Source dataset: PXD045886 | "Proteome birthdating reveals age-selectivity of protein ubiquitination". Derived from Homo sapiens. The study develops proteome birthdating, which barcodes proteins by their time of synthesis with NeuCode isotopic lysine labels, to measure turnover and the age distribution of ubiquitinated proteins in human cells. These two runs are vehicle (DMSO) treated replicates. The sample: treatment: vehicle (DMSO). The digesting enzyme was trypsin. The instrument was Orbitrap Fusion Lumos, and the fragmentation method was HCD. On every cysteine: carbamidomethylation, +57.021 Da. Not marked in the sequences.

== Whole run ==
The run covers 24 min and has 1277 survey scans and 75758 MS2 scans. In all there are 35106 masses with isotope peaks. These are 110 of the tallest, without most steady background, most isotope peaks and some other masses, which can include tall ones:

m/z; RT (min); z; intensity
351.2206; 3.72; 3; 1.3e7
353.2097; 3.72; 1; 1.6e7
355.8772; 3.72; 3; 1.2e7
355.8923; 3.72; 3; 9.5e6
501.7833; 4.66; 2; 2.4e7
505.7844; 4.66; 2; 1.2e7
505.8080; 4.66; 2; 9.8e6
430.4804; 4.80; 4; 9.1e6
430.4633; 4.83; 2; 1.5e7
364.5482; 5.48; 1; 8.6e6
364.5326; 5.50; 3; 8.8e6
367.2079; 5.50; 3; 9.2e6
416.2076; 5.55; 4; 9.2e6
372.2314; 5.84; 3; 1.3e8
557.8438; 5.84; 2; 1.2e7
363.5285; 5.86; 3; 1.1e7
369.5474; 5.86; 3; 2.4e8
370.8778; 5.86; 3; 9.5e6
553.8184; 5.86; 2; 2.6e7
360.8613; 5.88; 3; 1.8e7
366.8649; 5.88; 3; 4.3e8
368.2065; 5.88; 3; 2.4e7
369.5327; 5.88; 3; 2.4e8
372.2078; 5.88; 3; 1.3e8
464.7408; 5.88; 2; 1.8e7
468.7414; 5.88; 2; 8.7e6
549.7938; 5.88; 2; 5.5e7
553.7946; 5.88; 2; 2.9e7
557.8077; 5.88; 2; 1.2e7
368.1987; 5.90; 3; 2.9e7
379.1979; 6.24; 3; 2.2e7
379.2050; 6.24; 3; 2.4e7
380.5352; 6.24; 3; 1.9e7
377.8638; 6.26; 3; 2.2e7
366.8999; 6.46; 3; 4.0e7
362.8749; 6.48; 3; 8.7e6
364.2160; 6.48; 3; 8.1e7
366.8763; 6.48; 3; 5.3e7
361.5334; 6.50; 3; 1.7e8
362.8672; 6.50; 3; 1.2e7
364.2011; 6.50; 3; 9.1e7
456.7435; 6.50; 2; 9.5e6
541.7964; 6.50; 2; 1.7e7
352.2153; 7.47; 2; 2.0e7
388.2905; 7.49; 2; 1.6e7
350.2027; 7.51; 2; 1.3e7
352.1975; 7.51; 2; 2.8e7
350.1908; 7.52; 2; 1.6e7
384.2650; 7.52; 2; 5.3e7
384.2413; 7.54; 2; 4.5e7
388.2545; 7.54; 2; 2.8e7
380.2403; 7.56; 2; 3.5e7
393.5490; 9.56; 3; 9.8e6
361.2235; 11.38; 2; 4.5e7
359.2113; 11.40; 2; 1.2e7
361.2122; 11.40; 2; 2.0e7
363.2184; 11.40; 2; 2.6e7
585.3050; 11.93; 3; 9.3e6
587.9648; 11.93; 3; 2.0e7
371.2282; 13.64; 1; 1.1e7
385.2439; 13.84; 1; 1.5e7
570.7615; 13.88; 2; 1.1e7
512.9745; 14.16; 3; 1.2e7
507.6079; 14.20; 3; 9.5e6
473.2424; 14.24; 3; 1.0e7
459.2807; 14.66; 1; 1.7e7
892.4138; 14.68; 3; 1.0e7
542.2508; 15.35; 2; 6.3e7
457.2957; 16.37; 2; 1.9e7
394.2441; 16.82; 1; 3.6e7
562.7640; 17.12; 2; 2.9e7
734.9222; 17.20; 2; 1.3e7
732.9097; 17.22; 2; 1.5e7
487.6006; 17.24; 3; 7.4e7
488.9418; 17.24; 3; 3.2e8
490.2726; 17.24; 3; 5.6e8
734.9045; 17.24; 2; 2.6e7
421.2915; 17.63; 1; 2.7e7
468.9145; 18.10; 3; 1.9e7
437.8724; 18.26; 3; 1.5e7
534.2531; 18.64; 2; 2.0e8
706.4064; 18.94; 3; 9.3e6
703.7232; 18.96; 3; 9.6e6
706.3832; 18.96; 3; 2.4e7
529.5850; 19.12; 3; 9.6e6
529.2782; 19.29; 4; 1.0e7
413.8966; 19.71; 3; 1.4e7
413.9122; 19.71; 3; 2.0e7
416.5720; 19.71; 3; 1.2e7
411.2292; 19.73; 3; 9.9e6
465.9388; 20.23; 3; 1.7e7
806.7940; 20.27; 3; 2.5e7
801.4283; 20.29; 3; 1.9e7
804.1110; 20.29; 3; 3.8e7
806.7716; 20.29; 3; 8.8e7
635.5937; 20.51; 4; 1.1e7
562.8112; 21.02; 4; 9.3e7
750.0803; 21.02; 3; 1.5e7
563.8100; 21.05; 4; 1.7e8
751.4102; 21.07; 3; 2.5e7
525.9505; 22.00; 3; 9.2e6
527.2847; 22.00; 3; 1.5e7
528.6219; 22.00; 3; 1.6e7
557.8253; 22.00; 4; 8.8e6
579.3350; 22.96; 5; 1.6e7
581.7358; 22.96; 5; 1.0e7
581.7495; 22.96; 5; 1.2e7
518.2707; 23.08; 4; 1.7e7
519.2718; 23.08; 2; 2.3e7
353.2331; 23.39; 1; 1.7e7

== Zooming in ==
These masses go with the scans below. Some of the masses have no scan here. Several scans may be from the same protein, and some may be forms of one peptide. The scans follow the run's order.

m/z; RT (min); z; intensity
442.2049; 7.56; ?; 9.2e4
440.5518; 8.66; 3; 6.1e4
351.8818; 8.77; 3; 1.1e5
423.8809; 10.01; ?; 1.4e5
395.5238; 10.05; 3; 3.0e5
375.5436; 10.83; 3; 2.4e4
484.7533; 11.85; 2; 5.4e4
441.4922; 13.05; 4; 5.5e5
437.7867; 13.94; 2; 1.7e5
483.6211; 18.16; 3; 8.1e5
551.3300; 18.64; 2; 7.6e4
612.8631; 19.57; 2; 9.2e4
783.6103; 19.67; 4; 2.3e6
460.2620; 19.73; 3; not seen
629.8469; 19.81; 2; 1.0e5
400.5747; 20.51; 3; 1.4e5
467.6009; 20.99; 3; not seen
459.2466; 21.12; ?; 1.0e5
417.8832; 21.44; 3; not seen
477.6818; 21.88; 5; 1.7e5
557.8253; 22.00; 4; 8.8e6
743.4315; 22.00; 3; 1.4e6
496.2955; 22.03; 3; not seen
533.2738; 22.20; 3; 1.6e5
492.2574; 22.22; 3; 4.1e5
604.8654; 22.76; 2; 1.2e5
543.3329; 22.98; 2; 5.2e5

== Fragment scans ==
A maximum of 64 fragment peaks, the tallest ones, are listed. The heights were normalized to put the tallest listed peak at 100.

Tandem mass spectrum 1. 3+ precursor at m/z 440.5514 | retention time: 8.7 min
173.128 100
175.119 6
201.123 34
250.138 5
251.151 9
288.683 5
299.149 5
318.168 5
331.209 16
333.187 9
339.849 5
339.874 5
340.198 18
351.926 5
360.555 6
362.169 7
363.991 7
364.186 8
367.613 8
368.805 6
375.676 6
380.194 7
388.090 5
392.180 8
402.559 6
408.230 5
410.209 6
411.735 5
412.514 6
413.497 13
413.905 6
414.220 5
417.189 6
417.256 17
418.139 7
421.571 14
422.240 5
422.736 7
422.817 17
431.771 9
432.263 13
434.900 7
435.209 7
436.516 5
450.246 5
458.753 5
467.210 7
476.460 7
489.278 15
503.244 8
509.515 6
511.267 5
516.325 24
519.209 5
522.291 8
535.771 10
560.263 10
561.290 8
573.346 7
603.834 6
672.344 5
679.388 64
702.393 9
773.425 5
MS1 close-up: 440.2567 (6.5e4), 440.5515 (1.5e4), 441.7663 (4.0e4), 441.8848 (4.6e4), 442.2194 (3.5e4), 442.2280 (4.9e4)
ID: TVCDAAEK(gg)GVR
Reliability: 99%
Explained peaks:
a(2)	173.128
y(1)	175.119
b(2)	201.123
y(3)	331.209
y(7)-NH3^2	414.220
int(CDAA)	418.139
y(7)^2	422.736
y(9)^2	560.263
y(4)	573.346
y(5)	702.393
y(6)	773.425

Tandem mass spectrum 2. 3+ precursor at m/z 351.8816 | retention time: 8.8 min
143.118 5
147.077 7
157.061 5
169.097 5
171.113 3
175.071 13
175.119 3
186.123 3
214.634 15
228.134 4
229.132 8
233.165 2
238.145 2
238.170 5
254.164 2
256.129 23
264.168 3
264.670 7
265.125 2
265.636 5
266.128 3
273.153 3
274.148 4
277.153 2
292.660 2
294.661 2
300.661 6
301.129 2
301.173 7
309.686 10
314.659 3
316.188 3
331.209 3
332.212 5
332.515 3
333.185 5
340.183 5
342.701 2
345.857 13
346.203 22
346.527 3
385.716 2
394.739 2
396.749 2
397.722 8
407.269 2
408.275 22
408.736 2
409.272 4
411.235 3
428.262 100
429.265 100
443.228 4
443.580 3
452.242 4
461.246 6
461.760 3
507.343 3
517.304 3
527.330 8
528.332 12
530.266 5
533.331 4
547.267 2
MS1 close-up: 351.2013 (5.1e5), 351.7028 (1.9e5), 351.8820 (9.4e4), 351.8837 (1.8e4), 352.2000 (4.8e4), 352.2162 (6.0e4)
ID: none found

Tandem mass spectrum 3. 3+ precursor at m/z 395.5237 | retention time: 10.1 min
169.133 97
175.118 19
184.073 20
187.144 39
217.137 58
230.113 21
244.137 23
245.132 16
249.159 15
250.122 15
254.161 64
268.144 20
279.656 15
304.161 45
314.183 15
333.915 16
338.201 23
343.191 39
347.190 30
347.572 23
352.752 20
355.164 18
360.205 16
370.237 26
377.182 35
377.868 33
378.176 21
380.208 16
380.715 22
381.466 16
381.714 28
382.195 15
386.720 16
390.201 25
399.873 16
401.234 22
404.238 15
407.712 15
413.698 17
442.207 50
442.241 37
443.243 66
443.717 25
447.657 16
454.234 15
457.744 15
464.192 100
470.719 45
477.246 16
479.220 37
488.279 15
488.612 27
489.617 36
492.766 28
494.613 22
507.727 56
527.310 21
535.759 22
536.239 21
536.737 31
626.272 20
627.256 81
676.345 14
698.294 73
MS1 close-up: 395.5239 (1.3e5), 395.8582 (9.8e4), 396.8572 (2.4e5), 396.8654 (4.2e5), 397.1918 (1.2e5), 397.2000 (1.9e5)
ID: LMK(gg)AYCER
Reliability: 99%
Explained peaks:
y(1)	175.118
a(2)	217.137
b(3)^2	244.137
b(2)	245.132
b(4)^2	279.656
y(2)	304.161
y(3)	464.192
y(6)^2	470.719
int(K(gg)AY)	477.246
y(7)^2	536.239
y(4)	627.256
y(5)	698.294

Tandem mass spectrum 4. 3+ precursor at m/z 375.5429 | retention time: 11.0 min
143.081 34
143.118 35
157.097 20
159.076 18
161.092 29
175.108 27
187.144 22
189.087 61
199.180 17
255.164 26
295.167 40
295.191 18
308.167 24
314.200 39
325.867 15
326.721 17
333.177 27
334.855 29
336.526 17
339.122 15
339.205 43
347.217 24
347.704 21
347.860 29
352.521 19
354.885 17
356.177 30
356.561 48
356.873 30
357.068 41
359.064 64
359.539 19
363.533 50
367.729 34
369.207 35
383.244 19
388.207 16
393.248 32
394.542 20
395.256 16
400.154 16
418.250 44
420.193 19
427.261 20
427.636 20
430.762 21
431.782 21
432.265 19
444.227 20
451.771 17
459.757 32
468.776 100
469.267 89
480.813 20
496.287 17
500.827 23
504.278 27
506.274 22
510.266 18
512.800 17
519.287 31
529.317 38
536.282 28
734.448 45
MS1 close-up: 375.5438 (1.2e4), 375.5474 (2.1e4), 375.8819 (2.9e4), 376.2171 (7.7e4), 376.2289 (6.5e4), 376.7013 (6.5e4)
ID: none found

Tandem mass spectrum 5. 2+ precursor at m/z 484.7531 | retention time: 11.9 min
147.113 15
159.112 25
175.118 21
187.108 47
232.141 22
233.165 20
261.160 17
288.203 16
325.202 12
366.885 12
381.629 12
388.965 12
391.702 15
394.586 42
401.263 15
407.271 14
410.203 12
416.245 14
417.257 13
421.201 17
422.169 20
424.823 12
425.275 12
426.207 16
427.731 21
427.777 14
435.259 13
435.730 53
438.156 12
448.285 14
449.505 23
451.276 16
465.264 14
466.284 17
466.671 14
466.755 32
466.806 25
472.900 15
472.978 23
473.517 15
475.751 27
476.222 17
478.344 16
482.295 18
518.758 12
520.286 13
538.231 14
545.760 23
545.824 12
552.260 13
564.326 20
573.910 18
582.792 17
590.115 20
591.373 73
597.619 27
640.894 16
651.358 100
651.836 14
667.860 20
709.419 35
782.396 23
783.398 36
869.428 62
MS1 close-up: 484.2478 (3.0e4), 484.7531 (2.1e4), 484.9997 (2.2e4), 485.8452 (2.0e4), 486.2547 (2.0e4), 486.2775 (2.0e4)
ID: VSMSFK(gg)R
Reliability: 99%
Explained peaks:
a(2)	159.112
y(1)	175.118
b(2)	187.108
y(5)^2	391.702
y(2)	417.257
precursor-H2O^2	475.751
y(3)	564.326
y(4)	651.358
y(5)	782.396
y(6)	869.428

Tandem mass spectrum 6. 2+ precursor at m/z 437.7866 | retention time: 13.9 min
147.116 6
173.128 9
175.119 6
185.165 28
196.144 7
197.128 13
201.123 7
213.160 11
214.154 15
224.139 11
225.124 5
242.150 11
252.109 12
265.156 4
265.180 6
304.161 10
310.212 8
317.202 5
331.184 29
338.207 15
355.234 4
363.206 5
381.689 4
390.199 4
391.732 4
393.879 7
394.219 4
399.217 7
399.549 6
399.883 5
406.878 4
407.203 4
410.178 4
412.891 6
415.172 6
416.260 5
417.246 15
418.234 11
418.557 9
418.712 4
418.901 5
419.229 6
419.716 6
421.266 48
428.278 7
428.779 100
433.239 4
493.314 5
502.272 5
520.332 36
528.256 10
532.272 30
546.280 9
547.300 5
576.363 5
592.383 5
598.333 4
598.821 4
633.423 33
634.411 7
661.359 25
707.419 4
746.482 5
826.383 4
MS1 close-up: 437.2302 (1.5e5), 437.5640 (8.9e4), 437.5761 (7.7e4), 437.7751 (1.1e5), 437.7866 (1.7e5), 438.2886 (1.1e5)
ID: QLIVGVNK(+4)
Reliability: 95%
Explained peaks:
int(IV-CO)	185.165
int(IV)	213.160
a(2)	214.154
b(2)-H2O	224.139
b(2)-NH3	225.124
b(2)	242.150
y(2)	265.180
b(3)-NH3	338.207
b(3)	355.234
y(4)	421.266
precursor-H2O^2	428.779
b(5)-H2O	493.314
y(5)	520.332
b(6)-H2O	592.383
y(6)	633.423

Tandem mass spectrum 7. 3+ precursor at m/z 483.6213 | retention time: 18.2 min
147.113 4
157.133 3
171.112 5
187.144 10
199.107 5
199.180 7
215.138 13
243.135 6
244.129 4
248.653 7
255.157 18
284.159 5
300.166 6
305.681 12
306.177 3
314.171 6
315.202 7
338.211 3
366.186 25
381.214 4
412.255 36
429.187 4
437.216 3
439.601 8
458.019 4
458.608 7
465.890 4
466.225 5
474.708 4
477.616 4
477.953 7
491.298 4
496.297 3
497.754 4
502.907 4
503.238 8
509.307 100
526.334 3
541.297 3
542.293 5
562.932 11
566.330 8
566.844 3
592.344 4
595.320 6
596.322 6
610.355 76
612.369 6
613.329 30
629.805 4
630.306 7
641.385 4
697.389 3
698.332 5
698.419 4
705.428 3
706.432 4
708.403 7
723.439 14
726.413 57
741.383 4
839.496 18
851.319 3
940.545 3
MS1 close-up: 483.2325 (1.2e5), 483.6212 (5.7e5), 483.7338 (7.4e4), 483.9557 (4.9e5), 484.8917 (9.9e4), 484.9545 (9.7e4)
ID: GK(gg)LEAIITPPPAK
Reliability: 99%
Explained peaks:
y(1)	147.113
int(TP-CO)	171.112
int(IT-CO)	187.144
int(TP)	199.107
int(IT)	215.138
int(LE)	243.135
y(5)^2	255.157
b(2)	300.166
y(6)^2	305.681
int(LEA)	314.171
y(3)	315.202
y(4)	412.255
precursor-H2O^3	477.616
precursor-H2O^3 iso1	477.953
y(5)	509.307
b(4)	542.293
y(6)-H2O	592.344
b(5)-H2O	595.320
y(6)	610.355
b(5)	613.329
a(6)	698.419
y(7)-H2O	705.428
b(6)-H2O	708.403
y(7)	723.439
b(6)	726.413
b(7)	839.496
b(8)	940.545

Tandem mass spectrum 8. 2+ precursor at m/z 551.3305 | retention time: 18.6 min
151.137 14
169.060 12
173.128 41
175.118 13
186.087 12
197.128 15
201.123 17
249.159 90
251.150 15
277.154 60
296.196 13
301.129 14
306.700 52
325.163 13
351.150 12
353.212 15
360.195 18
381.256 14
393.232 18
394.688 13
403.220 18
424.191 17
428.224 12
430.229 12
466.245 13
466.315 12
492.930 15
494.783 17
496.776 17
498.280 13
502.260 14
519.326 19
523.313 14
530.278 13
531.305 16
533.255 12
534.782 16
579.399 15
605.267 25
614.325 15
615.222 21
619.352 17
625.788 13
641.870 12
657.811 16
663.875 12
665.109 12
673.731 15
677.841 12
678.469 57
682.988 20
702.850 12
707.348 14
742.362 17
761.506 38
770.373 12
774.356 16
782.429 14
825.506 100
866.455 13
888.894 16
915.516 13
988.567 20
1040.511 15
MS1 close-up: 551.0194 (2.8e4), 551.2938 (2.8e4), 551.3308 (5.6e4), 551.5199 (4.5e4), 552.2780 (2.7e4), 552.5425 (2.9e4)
ID: LYM(ox)VLITTK(+4)
Reliability: 99%
Explained peaks:
y(1)	151.137
a(2)	249.159
b(2)	277.154
int(M(ox)VL)	360.195
b(3)	424.191
y(4)	466.315
y(8)^2	494.783
precursor-CH4SO^2	519.326
y(5)	579.399
y(6)	678.469
y(7)-CH4SO	761.506
y(7)	825.506
y(8)	988.567

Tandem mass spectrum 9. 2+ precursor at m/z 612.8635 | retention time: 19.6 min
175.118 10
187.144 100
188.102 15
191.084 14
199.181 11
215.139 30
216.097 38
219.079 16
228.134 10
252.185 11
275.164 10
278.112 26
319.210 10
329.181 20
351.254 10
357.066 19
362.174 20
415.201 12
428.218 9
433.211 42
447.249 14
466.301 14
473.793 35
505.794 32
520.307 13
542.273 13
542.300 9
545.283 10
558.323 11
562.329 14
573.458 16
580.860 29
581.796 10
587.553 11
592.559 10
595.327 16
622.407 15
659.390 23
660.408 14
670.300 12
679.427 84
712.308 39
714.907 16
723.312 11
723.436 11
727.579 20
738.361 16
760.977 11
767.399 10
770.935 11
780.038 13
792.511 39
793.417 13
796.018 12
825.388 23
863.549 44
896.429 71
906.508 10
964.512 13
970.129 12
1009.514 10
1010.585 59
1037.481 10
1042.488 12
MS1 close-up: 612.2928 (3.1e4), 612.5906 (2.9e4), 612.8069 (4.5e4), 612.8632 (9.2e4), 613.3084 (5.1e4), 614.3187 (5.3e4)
ID: TLM(ox)ALGSLAVTK(+4)
Reliability: 99%
Explained peaks:
a(2)	187.144
b(2)	215.139
y(2)	252.185
int(ALGS)	329.181
y(3)	351.254
b(3)	362.174
b(4)-H2O	415.201
b(4)	433.211
y(10)-CH4SO^2	473.793
y(10)^2	505.794
precursor-CH4SO^2	580.860
y(6)	622.407
y(7)	679.427
y(8)	792.511
y(9)	863.549
y(10)	1010.585

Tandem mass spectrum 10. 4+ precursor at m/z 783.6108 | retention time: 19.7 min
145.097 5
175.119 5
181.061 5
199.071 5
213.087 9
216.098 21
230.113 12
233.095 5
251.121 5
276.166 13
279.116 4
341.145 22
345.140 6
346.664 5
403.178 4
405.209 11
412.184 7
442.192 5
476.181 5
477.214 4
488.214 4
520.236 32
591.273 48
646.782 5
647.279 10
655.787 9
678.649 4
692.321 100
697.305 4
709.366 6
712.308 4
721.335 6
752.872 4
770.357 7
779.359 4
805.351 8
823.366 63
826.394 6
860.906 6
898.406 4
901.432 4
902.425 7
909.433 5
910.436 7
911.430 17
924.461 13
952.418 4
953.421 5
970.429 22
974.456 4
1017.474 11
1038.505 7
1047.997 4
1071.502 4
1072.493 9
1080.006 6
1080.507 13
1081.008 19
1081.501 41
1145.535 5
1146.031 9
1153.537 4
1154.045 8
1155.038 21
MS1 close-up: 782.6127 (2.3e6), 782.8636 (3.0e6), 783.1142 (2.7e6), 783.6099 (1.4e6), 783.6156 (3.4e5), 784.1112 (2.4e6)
ID: no reliable match

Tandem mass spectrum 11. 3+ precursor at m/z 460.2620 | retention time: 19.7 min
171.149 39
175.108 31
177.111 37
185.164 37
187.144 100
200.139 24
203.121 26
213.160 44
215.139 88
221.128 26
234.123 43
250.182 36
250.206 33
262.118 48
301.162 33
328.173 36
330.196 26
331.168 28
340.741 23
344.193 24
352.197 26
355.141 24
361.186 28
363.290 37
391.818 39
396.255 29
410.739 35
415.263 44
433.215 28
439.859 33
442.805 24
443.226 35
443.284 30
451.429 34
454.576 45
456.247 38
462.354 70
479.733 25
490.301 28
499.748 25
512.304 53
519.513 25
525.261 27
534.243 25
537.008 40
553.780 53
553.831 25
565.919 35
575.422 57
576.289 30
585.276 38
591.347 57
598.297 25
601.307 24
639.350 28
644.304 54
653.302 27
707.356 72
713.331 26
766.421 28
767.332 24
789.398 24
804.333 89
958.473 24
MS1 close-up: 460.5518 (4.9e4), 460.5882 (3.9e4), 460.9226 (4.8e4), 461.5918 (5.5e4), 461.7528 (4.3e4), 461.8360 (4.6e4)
ID: TLHYECIVLVK(+4)
Reliability: 99%
Explained peaks:
a(2)	187.144
b(2)	215.139
y(2)	250.206
b(3)	352.197
y(3)	363.290
y(4)	462.354
b(5)	644.304
b(6)	804.333

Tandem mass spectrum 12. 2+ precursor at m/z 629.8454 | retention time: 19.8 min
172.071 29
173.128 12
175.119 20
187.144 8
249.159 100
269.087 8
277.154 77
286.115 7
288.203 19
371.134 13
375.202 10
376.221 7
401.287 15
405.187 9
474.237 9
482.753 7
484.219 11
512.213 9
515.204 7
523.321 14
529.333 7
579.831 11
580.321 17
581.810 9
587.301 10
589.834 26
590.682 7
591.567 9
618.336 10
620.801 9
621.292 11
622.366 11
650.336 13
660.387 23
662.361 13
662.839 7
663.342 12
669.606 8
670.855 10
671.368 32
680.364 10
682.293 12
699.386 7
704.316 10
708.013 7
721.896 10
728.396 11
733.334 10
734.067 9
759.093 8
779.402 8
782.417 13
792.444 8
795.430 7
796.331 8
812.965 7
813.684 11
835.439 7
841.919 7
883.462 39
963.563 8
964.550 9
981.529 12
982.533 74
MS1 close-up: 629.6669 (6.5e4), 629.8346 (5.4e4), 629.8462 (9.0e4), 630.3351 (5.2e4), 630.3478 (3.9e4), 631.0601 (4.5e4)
ID: YIVTCVIMQK(+4)
Reliability: 55%
Explained peaks:
a(2)	249.159
b(2)	277.154
b(3)	376.221
int(IVTC)	474.237
y(4)	523.321
y(6)	782.417
y(7)	883.462
y(8)	982.533

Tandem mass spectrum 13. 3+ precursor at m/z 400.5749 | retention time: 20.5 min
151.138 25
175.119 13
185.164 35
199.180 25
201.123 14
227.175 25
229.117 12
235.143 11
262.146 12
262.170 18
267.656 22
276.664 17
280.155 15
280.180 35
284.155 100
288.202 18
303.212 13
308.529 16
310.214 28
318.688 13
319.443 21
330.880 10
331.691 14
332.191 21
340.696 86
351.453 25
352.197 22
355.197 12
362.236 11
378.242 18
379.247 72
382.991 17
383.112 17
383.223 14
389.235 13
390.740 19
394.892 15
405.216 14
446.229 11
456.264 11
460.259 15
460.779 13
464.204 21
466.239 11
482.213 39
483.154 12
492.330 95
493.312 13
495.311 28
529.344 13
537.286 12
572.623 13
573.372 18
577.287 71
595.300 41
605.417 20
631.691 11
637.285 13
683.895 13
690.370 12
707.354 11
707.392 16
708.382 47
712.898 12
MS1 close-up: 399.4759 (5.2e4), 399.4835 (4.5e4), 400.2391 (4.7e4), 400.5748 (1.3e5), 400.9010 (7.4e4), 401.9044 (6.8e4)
ID: GWHTILIVEK(+4)
Reliability: 99%
Explained peaks:
y(1)	151.138
y(2)-H2O	262.170
y(2)	280.180
y(5)^2	303.212
int(HTI)	352.197
y(3)	379.247
b(4)-H2O	464.204
b(4)	482.213
y(4)	492.330
b(5)-H2O	577.287
b(5)	595.300
y(5)	605.417
b(6)-H2O	690.370
b(6)	708.382

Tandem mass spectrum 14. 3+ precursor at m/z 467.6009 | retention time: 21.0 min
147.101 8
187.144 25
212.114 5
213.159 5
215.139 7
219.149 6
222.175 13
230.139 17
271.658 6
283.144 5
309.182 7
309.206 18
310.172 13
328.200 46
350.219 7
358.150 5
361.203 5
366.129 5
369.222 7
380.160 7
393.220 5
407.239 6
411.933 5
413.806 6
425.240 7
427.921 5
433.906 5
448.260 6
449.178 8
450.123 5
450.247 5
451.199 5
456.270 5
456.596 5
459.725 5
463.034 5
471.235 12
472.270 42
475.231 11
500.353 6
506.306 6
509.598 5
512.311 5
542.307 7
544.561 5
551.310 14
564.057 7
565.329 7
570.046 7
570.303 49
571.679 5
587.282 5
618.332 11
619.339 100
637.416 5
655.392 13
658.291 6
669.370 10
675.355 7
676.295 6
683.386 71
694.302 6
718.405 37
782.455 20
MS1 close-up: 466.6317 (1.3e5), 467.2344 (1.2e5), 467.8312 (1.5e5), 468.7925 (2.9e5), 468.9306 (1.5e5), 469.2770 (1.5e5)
ID: LVHGYIVFYSAK(+4)
Reliability: 99%
Explained peaks:
b(2)	213.159
y(2)	222.175
y(3)	309.206
y(5)^2	310.172
b(3)	350.219
int(HGY)	358.150
b(4)	407.239
int(HGYI)	471.235
y(4)	472.270
a(5)	542.307
b(5)	570.303
y(5)	619.339
a(6)	655.392
b(6)	683.386
y(6)	718.405
b(7)	782.455

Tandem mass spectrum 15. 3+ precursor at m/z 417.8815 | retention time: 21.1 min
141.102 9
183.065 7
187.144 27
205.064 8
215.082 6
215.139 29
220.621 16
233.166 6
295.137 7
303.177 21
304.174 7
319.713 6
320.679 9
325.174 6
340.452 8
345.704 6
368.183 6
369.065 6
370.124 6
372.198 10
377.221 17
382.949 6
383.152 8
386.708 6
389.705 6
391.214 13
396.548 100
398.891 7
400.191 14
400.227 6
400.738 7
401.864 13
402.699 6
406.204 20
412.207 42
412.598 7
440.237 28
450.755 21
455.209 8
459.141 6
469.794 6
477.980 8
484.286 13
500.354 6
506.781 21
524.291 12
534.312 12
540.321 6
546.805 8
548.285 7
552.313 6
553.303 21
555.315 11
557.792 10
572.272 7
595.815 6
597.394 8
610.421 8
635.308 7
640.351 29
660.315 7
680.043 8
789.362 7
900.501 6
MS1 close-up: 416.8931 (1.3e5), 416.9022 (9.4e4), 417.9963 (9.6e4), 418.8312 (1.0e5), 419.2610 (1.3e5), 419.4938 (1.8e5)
ID: M(ox)GFFLSLHQR
Reliability: 99%
Explained peaks:
b(2)	205.064
y(3)^2	220.621
y(2)	303.177
y(5)^2	320.679
y(6)^2	377.221
precursor-CH4SO^3	396.548
precursor-NH3^3	412.207
y(3)	440.237
y(7)^2	450.755
y(8)^2	524.291
b(5)-CH4SO	548.285
y(5)	640.351
y(7)	900.501

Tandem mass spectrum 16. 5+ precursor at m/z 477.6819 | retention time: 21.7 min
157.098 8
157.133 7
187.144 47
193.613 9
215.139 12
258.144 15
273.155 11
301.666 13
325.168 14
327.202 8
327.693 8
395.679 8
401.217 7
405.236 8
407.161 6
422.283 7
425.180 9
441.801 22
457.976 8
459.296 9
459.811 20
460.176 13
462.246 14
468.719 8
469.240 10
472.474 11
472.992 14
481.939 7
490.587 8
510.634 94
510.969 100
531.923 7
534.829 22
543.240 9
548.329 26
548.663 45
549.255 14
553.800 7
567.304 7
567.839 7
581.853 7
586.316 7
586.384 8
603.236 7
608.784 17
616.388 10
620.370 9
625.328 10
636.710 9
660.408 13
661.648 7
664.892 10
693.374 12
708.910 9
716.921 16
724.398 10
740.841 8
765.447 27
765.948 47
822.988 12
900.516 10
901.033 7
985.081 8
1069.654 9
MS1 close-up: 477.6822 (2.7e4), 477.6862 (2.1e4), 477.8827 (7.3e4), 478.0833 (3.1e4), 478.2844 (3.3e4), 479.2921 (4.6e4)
ID: GVTIASGGVLPNIHPELLAK(gg)KR
Reliability: 50%
Competing matches: GVTIASGGVLPNIHPELLAKK(gg)R (prob. 40%)
Positional isomers that this scan does not fully resolve.
Explained peaks (first sequence):
b(2)	157.098
b(3)	258.144
int(GGVL)	327.202
int(PNIH)	462.246
y(12)^3	510.634
y(12)^3 iso1	510.969
y(8)^2	534.829
y(13)^3	548.329
y(13)^3 iso1	548.663
b(7)	586.316
y(4)	616.388
b(8)-H2O	625.328
y(11)^2	716.921
b(9)-H2O	724.398
y(12)^2	765.447
y(12)^2 iso1	765.948

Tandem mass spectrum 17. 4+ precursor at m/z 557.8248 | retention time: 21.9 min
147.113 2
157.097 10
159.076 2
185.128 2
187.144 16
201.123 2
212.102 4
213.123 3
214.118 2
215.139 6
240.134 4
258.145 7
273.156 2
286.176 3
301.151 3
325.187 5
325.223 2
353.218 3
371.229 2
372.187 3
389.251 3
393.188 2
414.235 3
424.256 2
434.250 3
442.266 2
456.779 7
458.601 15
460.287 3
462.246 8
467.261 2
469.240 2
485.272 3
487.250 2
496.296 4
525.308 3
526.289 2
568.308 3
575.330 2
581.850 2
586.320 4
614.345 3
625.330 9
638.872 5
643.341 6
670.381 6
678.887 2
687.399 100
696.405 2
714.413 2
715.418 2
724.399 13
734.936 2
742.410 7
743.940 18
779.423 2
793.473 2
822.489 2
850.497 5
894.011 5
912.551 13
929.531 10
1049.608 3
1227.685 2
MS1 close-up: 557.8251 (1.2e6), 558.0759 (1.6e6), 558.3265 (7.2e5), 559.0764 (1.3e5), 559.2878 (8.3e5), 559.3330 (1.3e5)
ID: GVTIASGGVLPNIHPELLAK(gg)K
Reliability: 99%
Explained peaks:
y(1)	147.113
b(2)	157.097
int(AS)	159.076
int(IA)	185.128
int(TI-CO)	187.144
int(VT)	201.123
int(PN)	212.102
int(GGV)	214.118
int(TI)	215.139
b(3)-H2O	240.134
b(3)	258.145
int(TIA)	286.176
int(SGGV)	301.151
int(LPN)	325.187
b(4)-H2O	353.218
b(4)	371.229
y(2)	389.251
b(5)-H2O	424.256
b(5)	442.266
y(7)^2	456.779
y(11)^3	458.601
y(3)	460.287
int(PNIH)	462.246
y(12)^3	496.296
y(8)^2	525.308
b(7)-H2O	568.308
y(9)^2	581.850
b(7)	586.320
b(8)-H2O	625.330
y(10)^2	638.872
b(8)	643.341
y(11)-NH3^2	678.887
y(11)^2	687.399
a(9)	714.413
b(9)-H2O	724.399
y(12)-H2O^2	734.936
b(9)	742.410
y(12)^2	743.940
y(13)^2	793.473
y(15)^2	850.497
y(16)^2	894.011
y(7)	912.551
y(17)^2	929.531
y(8)	1049.608

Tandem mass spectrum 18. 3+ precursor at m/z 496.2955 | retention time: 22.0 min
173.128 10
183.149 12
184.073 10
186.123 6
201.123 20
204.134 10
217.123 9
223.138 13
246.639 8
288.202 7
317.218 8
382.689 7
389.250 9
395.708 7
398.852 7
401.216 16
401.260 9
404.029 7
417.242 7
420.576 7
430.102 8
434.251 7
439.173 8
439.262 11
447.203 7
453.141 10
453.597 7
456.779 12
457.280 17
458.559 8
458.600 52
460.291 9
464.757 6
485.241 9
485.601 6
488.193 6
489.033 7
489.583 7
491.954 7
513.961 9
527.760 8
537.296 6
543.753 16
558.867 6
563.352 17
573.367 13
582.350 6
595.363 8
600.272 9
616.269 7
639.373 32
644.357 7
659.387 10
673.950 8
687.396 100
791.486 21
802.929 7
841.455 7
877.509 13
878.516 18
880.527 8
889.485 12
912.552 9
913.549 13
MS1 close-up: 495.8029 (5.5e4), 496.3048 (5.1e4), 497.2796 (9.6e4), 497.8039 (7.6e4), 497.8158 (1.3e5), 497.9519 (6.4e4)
Against scan 17, the neutral mass is about 741.41 Da lighter. Recurring here: scan 17's y(2), y(3), y(7), y(7)^2, y(11)^2 and y(11)^3.
ID: LPNIHPELLAK(gg)K
Reliability: 85%
Competing matches: LPNIHPELLAKK(gg) (prob. 15%)
Positional isomers that this scan does not fully resolve.
Explained peaks (first sequence):
a(2)	183.149
y(2)	389.250
b(7)^2	401.216
y(7)^2	456.779
y(11)^3	458.600
y(3)	460.291
y(4)	573.367
y(11)^2	687.396
y(7)	912.552

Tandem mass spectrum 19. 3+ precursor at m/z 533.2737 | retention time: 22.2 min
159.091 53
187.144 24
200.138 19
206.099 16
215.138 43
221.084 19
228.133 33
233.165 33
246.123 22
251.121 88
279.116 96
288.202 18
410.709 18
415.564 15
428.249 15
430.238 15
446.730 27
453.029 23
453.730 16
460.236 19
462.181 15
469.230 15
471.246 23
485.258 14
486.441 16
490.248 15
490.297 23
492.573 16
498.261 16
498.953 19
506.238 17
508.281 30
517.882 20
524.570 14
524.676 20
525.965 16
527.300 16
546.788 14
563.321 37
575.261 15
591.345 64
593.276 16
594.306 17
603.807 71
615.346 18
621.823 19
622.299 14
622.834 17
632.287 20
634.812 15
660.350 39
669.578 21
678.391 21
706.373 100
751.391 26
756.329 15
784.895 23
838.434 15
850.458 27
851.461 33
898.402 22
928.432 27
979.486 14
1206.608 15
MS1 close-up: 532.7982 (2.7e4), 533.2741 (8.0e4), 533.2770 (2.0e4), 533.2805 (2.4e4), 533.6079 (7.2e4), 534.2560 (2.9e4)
ID: MFIGGLSWDTTKK(gg)
Reliability: 70%
Competing matches: MFIGGLSWDTTK(gg)K (prob. 25%)
Positional isomers that this scan does not fully resolve.
Explained peaks (first sequence):
imm W	159.091
int(IGG)	228.133
a(2)	251.121
b(2)	279.116
y(6)^2	446.730
y(7)^2	490.248
y(3)	490.297
b(5)	506.238
y(8)^2	546.788
y(4)	591.345
y(10)^2	603.807
y(11)^2	660.350
y(7)	979.486
y(10)	1206.608

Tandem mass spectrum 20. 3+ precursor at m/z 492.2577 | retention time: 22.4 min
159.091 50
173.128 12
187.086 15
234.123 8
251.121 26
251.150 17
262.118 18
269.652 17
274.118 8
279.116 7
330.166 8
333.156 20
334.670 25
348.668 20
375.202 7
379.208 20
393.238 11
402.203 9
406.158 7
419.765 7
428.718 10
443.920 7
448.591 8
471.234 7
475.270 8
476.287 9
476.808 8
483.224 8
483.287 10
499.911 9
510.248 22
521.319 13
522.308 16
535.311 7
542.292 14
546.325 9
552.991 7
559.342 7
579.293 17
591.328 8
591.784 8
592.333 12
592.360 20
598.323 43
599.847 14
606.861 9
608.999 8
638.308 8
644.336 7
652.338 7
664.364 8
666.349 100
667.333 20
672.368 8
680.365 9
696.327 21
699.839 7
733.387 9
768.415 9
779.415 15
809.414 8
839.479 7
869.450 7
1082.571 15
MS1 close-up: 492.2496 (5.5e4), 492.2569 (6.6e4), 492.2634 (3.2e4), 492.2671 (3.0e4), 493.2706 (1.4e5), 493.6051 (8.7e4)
ID: LHQMWLSWNQK(+4)
Reliability: 99%
Explained peaks:
imm W	159.091
b(2)	251.150
b(5)^2	348.668
b(3)	379.208
y(3)	393.238
b(4)	510.248
y(5)	666.349
b(5)	696.327
b(6)	809.414

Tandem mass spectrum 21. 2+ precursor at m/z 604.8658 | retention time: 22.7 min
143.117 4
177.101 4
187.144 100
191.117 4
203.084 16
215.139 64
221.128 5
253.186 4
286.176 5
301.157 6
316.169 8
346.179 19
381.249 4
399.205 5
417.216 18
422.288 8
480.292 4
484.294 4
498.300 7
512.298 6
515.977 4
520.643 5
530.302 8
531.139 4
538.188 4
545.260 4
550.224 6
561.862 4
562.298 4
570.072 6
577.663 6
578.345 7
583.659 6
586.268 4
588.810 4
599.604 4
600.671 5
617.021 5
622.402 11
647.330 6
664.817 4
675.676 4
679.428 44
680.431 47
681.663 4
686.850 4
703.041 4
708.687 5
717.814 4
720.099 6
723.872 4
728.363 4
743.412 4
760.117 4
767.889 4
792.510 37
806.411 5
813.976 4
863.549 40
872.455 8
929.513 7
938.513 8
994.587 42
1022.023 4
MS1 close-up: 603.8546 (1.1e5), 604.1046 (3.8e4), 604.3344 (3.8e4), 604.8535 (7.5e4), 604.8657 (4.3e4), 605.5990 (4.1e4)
Against scan 9, this peptide measures about 16.00 Da lighter. Shared peaks include that scan's b(2), y(6), y(7), y(8) and y(9). Moved by the same mass: scan 9's b(3) to 346.179, b(4) to 417.216, y(10) to 994.587.
ID: TLMALGSLAVTK(+4)
Reliability: 99%
Explained peaks:
a(2)	187.144
int(MA)	203.084
b(2)	215.139
int(LMA)	316.169
b(3)	346.179
b(4)-H2O	399.205
b(4)	417.216
y(4)	422.288
b(5)	530.302
y(6)	622.402
y(7)	679.428
y(8)	792.510
y(9)	863.549
y(10)	994.587

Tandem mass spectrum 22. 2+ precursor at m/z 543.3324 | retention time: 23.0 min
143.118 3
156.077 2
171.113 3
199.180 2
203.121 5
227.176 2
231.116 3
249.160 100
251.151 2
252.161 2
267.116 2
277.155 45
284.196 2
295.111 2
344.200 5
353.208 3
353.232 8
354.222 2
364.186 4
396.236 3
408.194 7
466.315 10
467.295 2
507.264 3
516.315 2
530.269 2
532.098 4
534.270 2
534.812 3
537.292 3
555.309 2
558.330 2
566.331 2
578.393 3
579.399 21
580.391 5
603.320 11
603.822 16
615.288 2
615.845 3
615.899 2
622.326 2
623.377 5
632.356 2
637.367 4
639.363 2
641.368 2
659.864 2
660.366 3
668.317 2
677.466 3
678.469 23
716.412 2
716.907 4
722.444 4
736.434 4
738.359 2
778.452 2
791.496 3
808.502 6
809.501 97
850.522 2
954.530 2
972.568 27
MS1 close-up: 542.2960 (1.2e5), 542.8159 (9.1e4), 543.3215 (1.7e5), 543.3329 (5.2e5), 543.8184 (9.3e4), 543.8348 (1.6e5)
Against scan 8, the neutral mass is about 16.00 Da lighter. The peaks in common include scan 8's b(2), y(4), y(5) and y(6). Shifted by that mass: that scan's b(3) to 408.194, y(7) to 809.501, y(8) to 972.568.
ID: LYMVLITTK(+4)
Reliability: 99%
Explained peaks:
int(LI-CO)	199.180
int(MV-CO)	203.121
int(LI)	227.176
int(MV)	231.116
a(2)	249.160
int(YM-CO)	267.116
b(2)	277.155
int(YM)	295.111
int(MVL)	344.200
y(3)	353.232
b(3)	408.194
y(4)	466.315
b(4)	507.264
precursor-NH3^2	534.812
y(5)	579.399
y(6)	678.469
y(7)-H2O	791.496
y(7)	809.501
y(8)	972.568

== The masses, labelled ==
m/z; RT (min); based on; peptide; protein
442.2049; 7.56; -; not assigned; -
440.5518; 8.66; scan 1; TVCDAAEK(gg)GVR; PLIN3
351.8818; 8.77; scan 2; not assigned; -
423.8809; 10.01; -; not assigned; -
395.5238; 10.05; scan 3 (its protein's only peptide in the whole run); LMK(gg)AYCER; SUMO3 (or a close relative) (rests on one peptide)
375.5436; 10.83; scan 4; not assigned; -
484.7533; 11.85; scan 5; VSMSFK(gg)R; LAPTM4A
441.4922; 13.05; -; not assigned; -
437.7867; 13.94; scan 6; QLIVGVNK(+4); EEF1A1 (or a close relative)
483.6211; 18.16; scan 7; GK(gg)LEAIITPPPAK; MACROH2A1
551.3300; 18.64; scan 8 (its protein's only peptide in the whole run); LYM(ox)VLITTK(+4); ARCN1 (rests on one peptide)
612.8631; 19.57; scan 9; TLM(ox)ALGSLAVTK(+4); TAGLN
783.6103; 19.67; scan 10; not assigned; -
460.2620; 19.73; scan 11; TLHYECIVLVK(+4); NUDT5
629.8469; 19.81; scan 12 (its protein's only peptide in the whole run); YIVTCVIMQK(+4) (uncertain); DYNLT1, if the peptide is right (rests on one peptide)
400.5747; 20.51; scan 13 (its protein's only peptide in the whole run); GWHTILIVEK(+4); NEK9 (rests on one peptide)
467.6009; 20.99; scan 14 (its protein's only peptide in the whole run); LVHGYIVFYSAK(+4); ARHGAP35 (rests on one peptide)
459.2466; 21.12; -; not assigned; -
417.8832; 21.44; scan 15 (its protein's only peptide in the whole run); M(ox)GFFLSLHQR; AAR2 (rests on one peptide)
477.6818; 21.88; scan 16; GVTIASGGVLPNIHPELLAK(gg)KR (site uncertain); MACROH2A1
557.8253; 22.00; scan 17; GVTIASGGVLPNIHPELLAK(gg)K; MACROH2A1
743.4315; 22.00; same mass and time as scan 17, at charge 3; GVTIASGGVLPNIHPELLAK(gg)K; MACROH2A1
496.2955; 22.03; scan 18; LPNIHPELLAK(gg)K (site uncertain); MACROH2A1
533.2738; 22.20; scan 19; MFIGGLSWDTTKK(gg) (site uncertain); HNRNPD
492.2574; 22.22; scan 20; LHQMWLSWNQK(+4); PLIN3
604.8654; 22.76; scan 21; TLMALGSLAVTK(+4); TAGLN
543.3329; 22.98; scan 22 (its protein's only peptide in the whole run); LYMVLITTK(+4); ARCN1 (rests on one peptide)

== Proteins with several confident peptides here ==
- Scans 1 and 20: 2 peptides of Perilipin-3 (PLIN3, O60664). These scans cover residues 58-68 and 297-307 of its 434 residues.
- Scans 7, 16, 17 and 18: 4 peptides of Core histone macro-H2A.1 (MACROH2A1, O75367). These scans cover residues 97-118 and 122-134 of its 369 residues.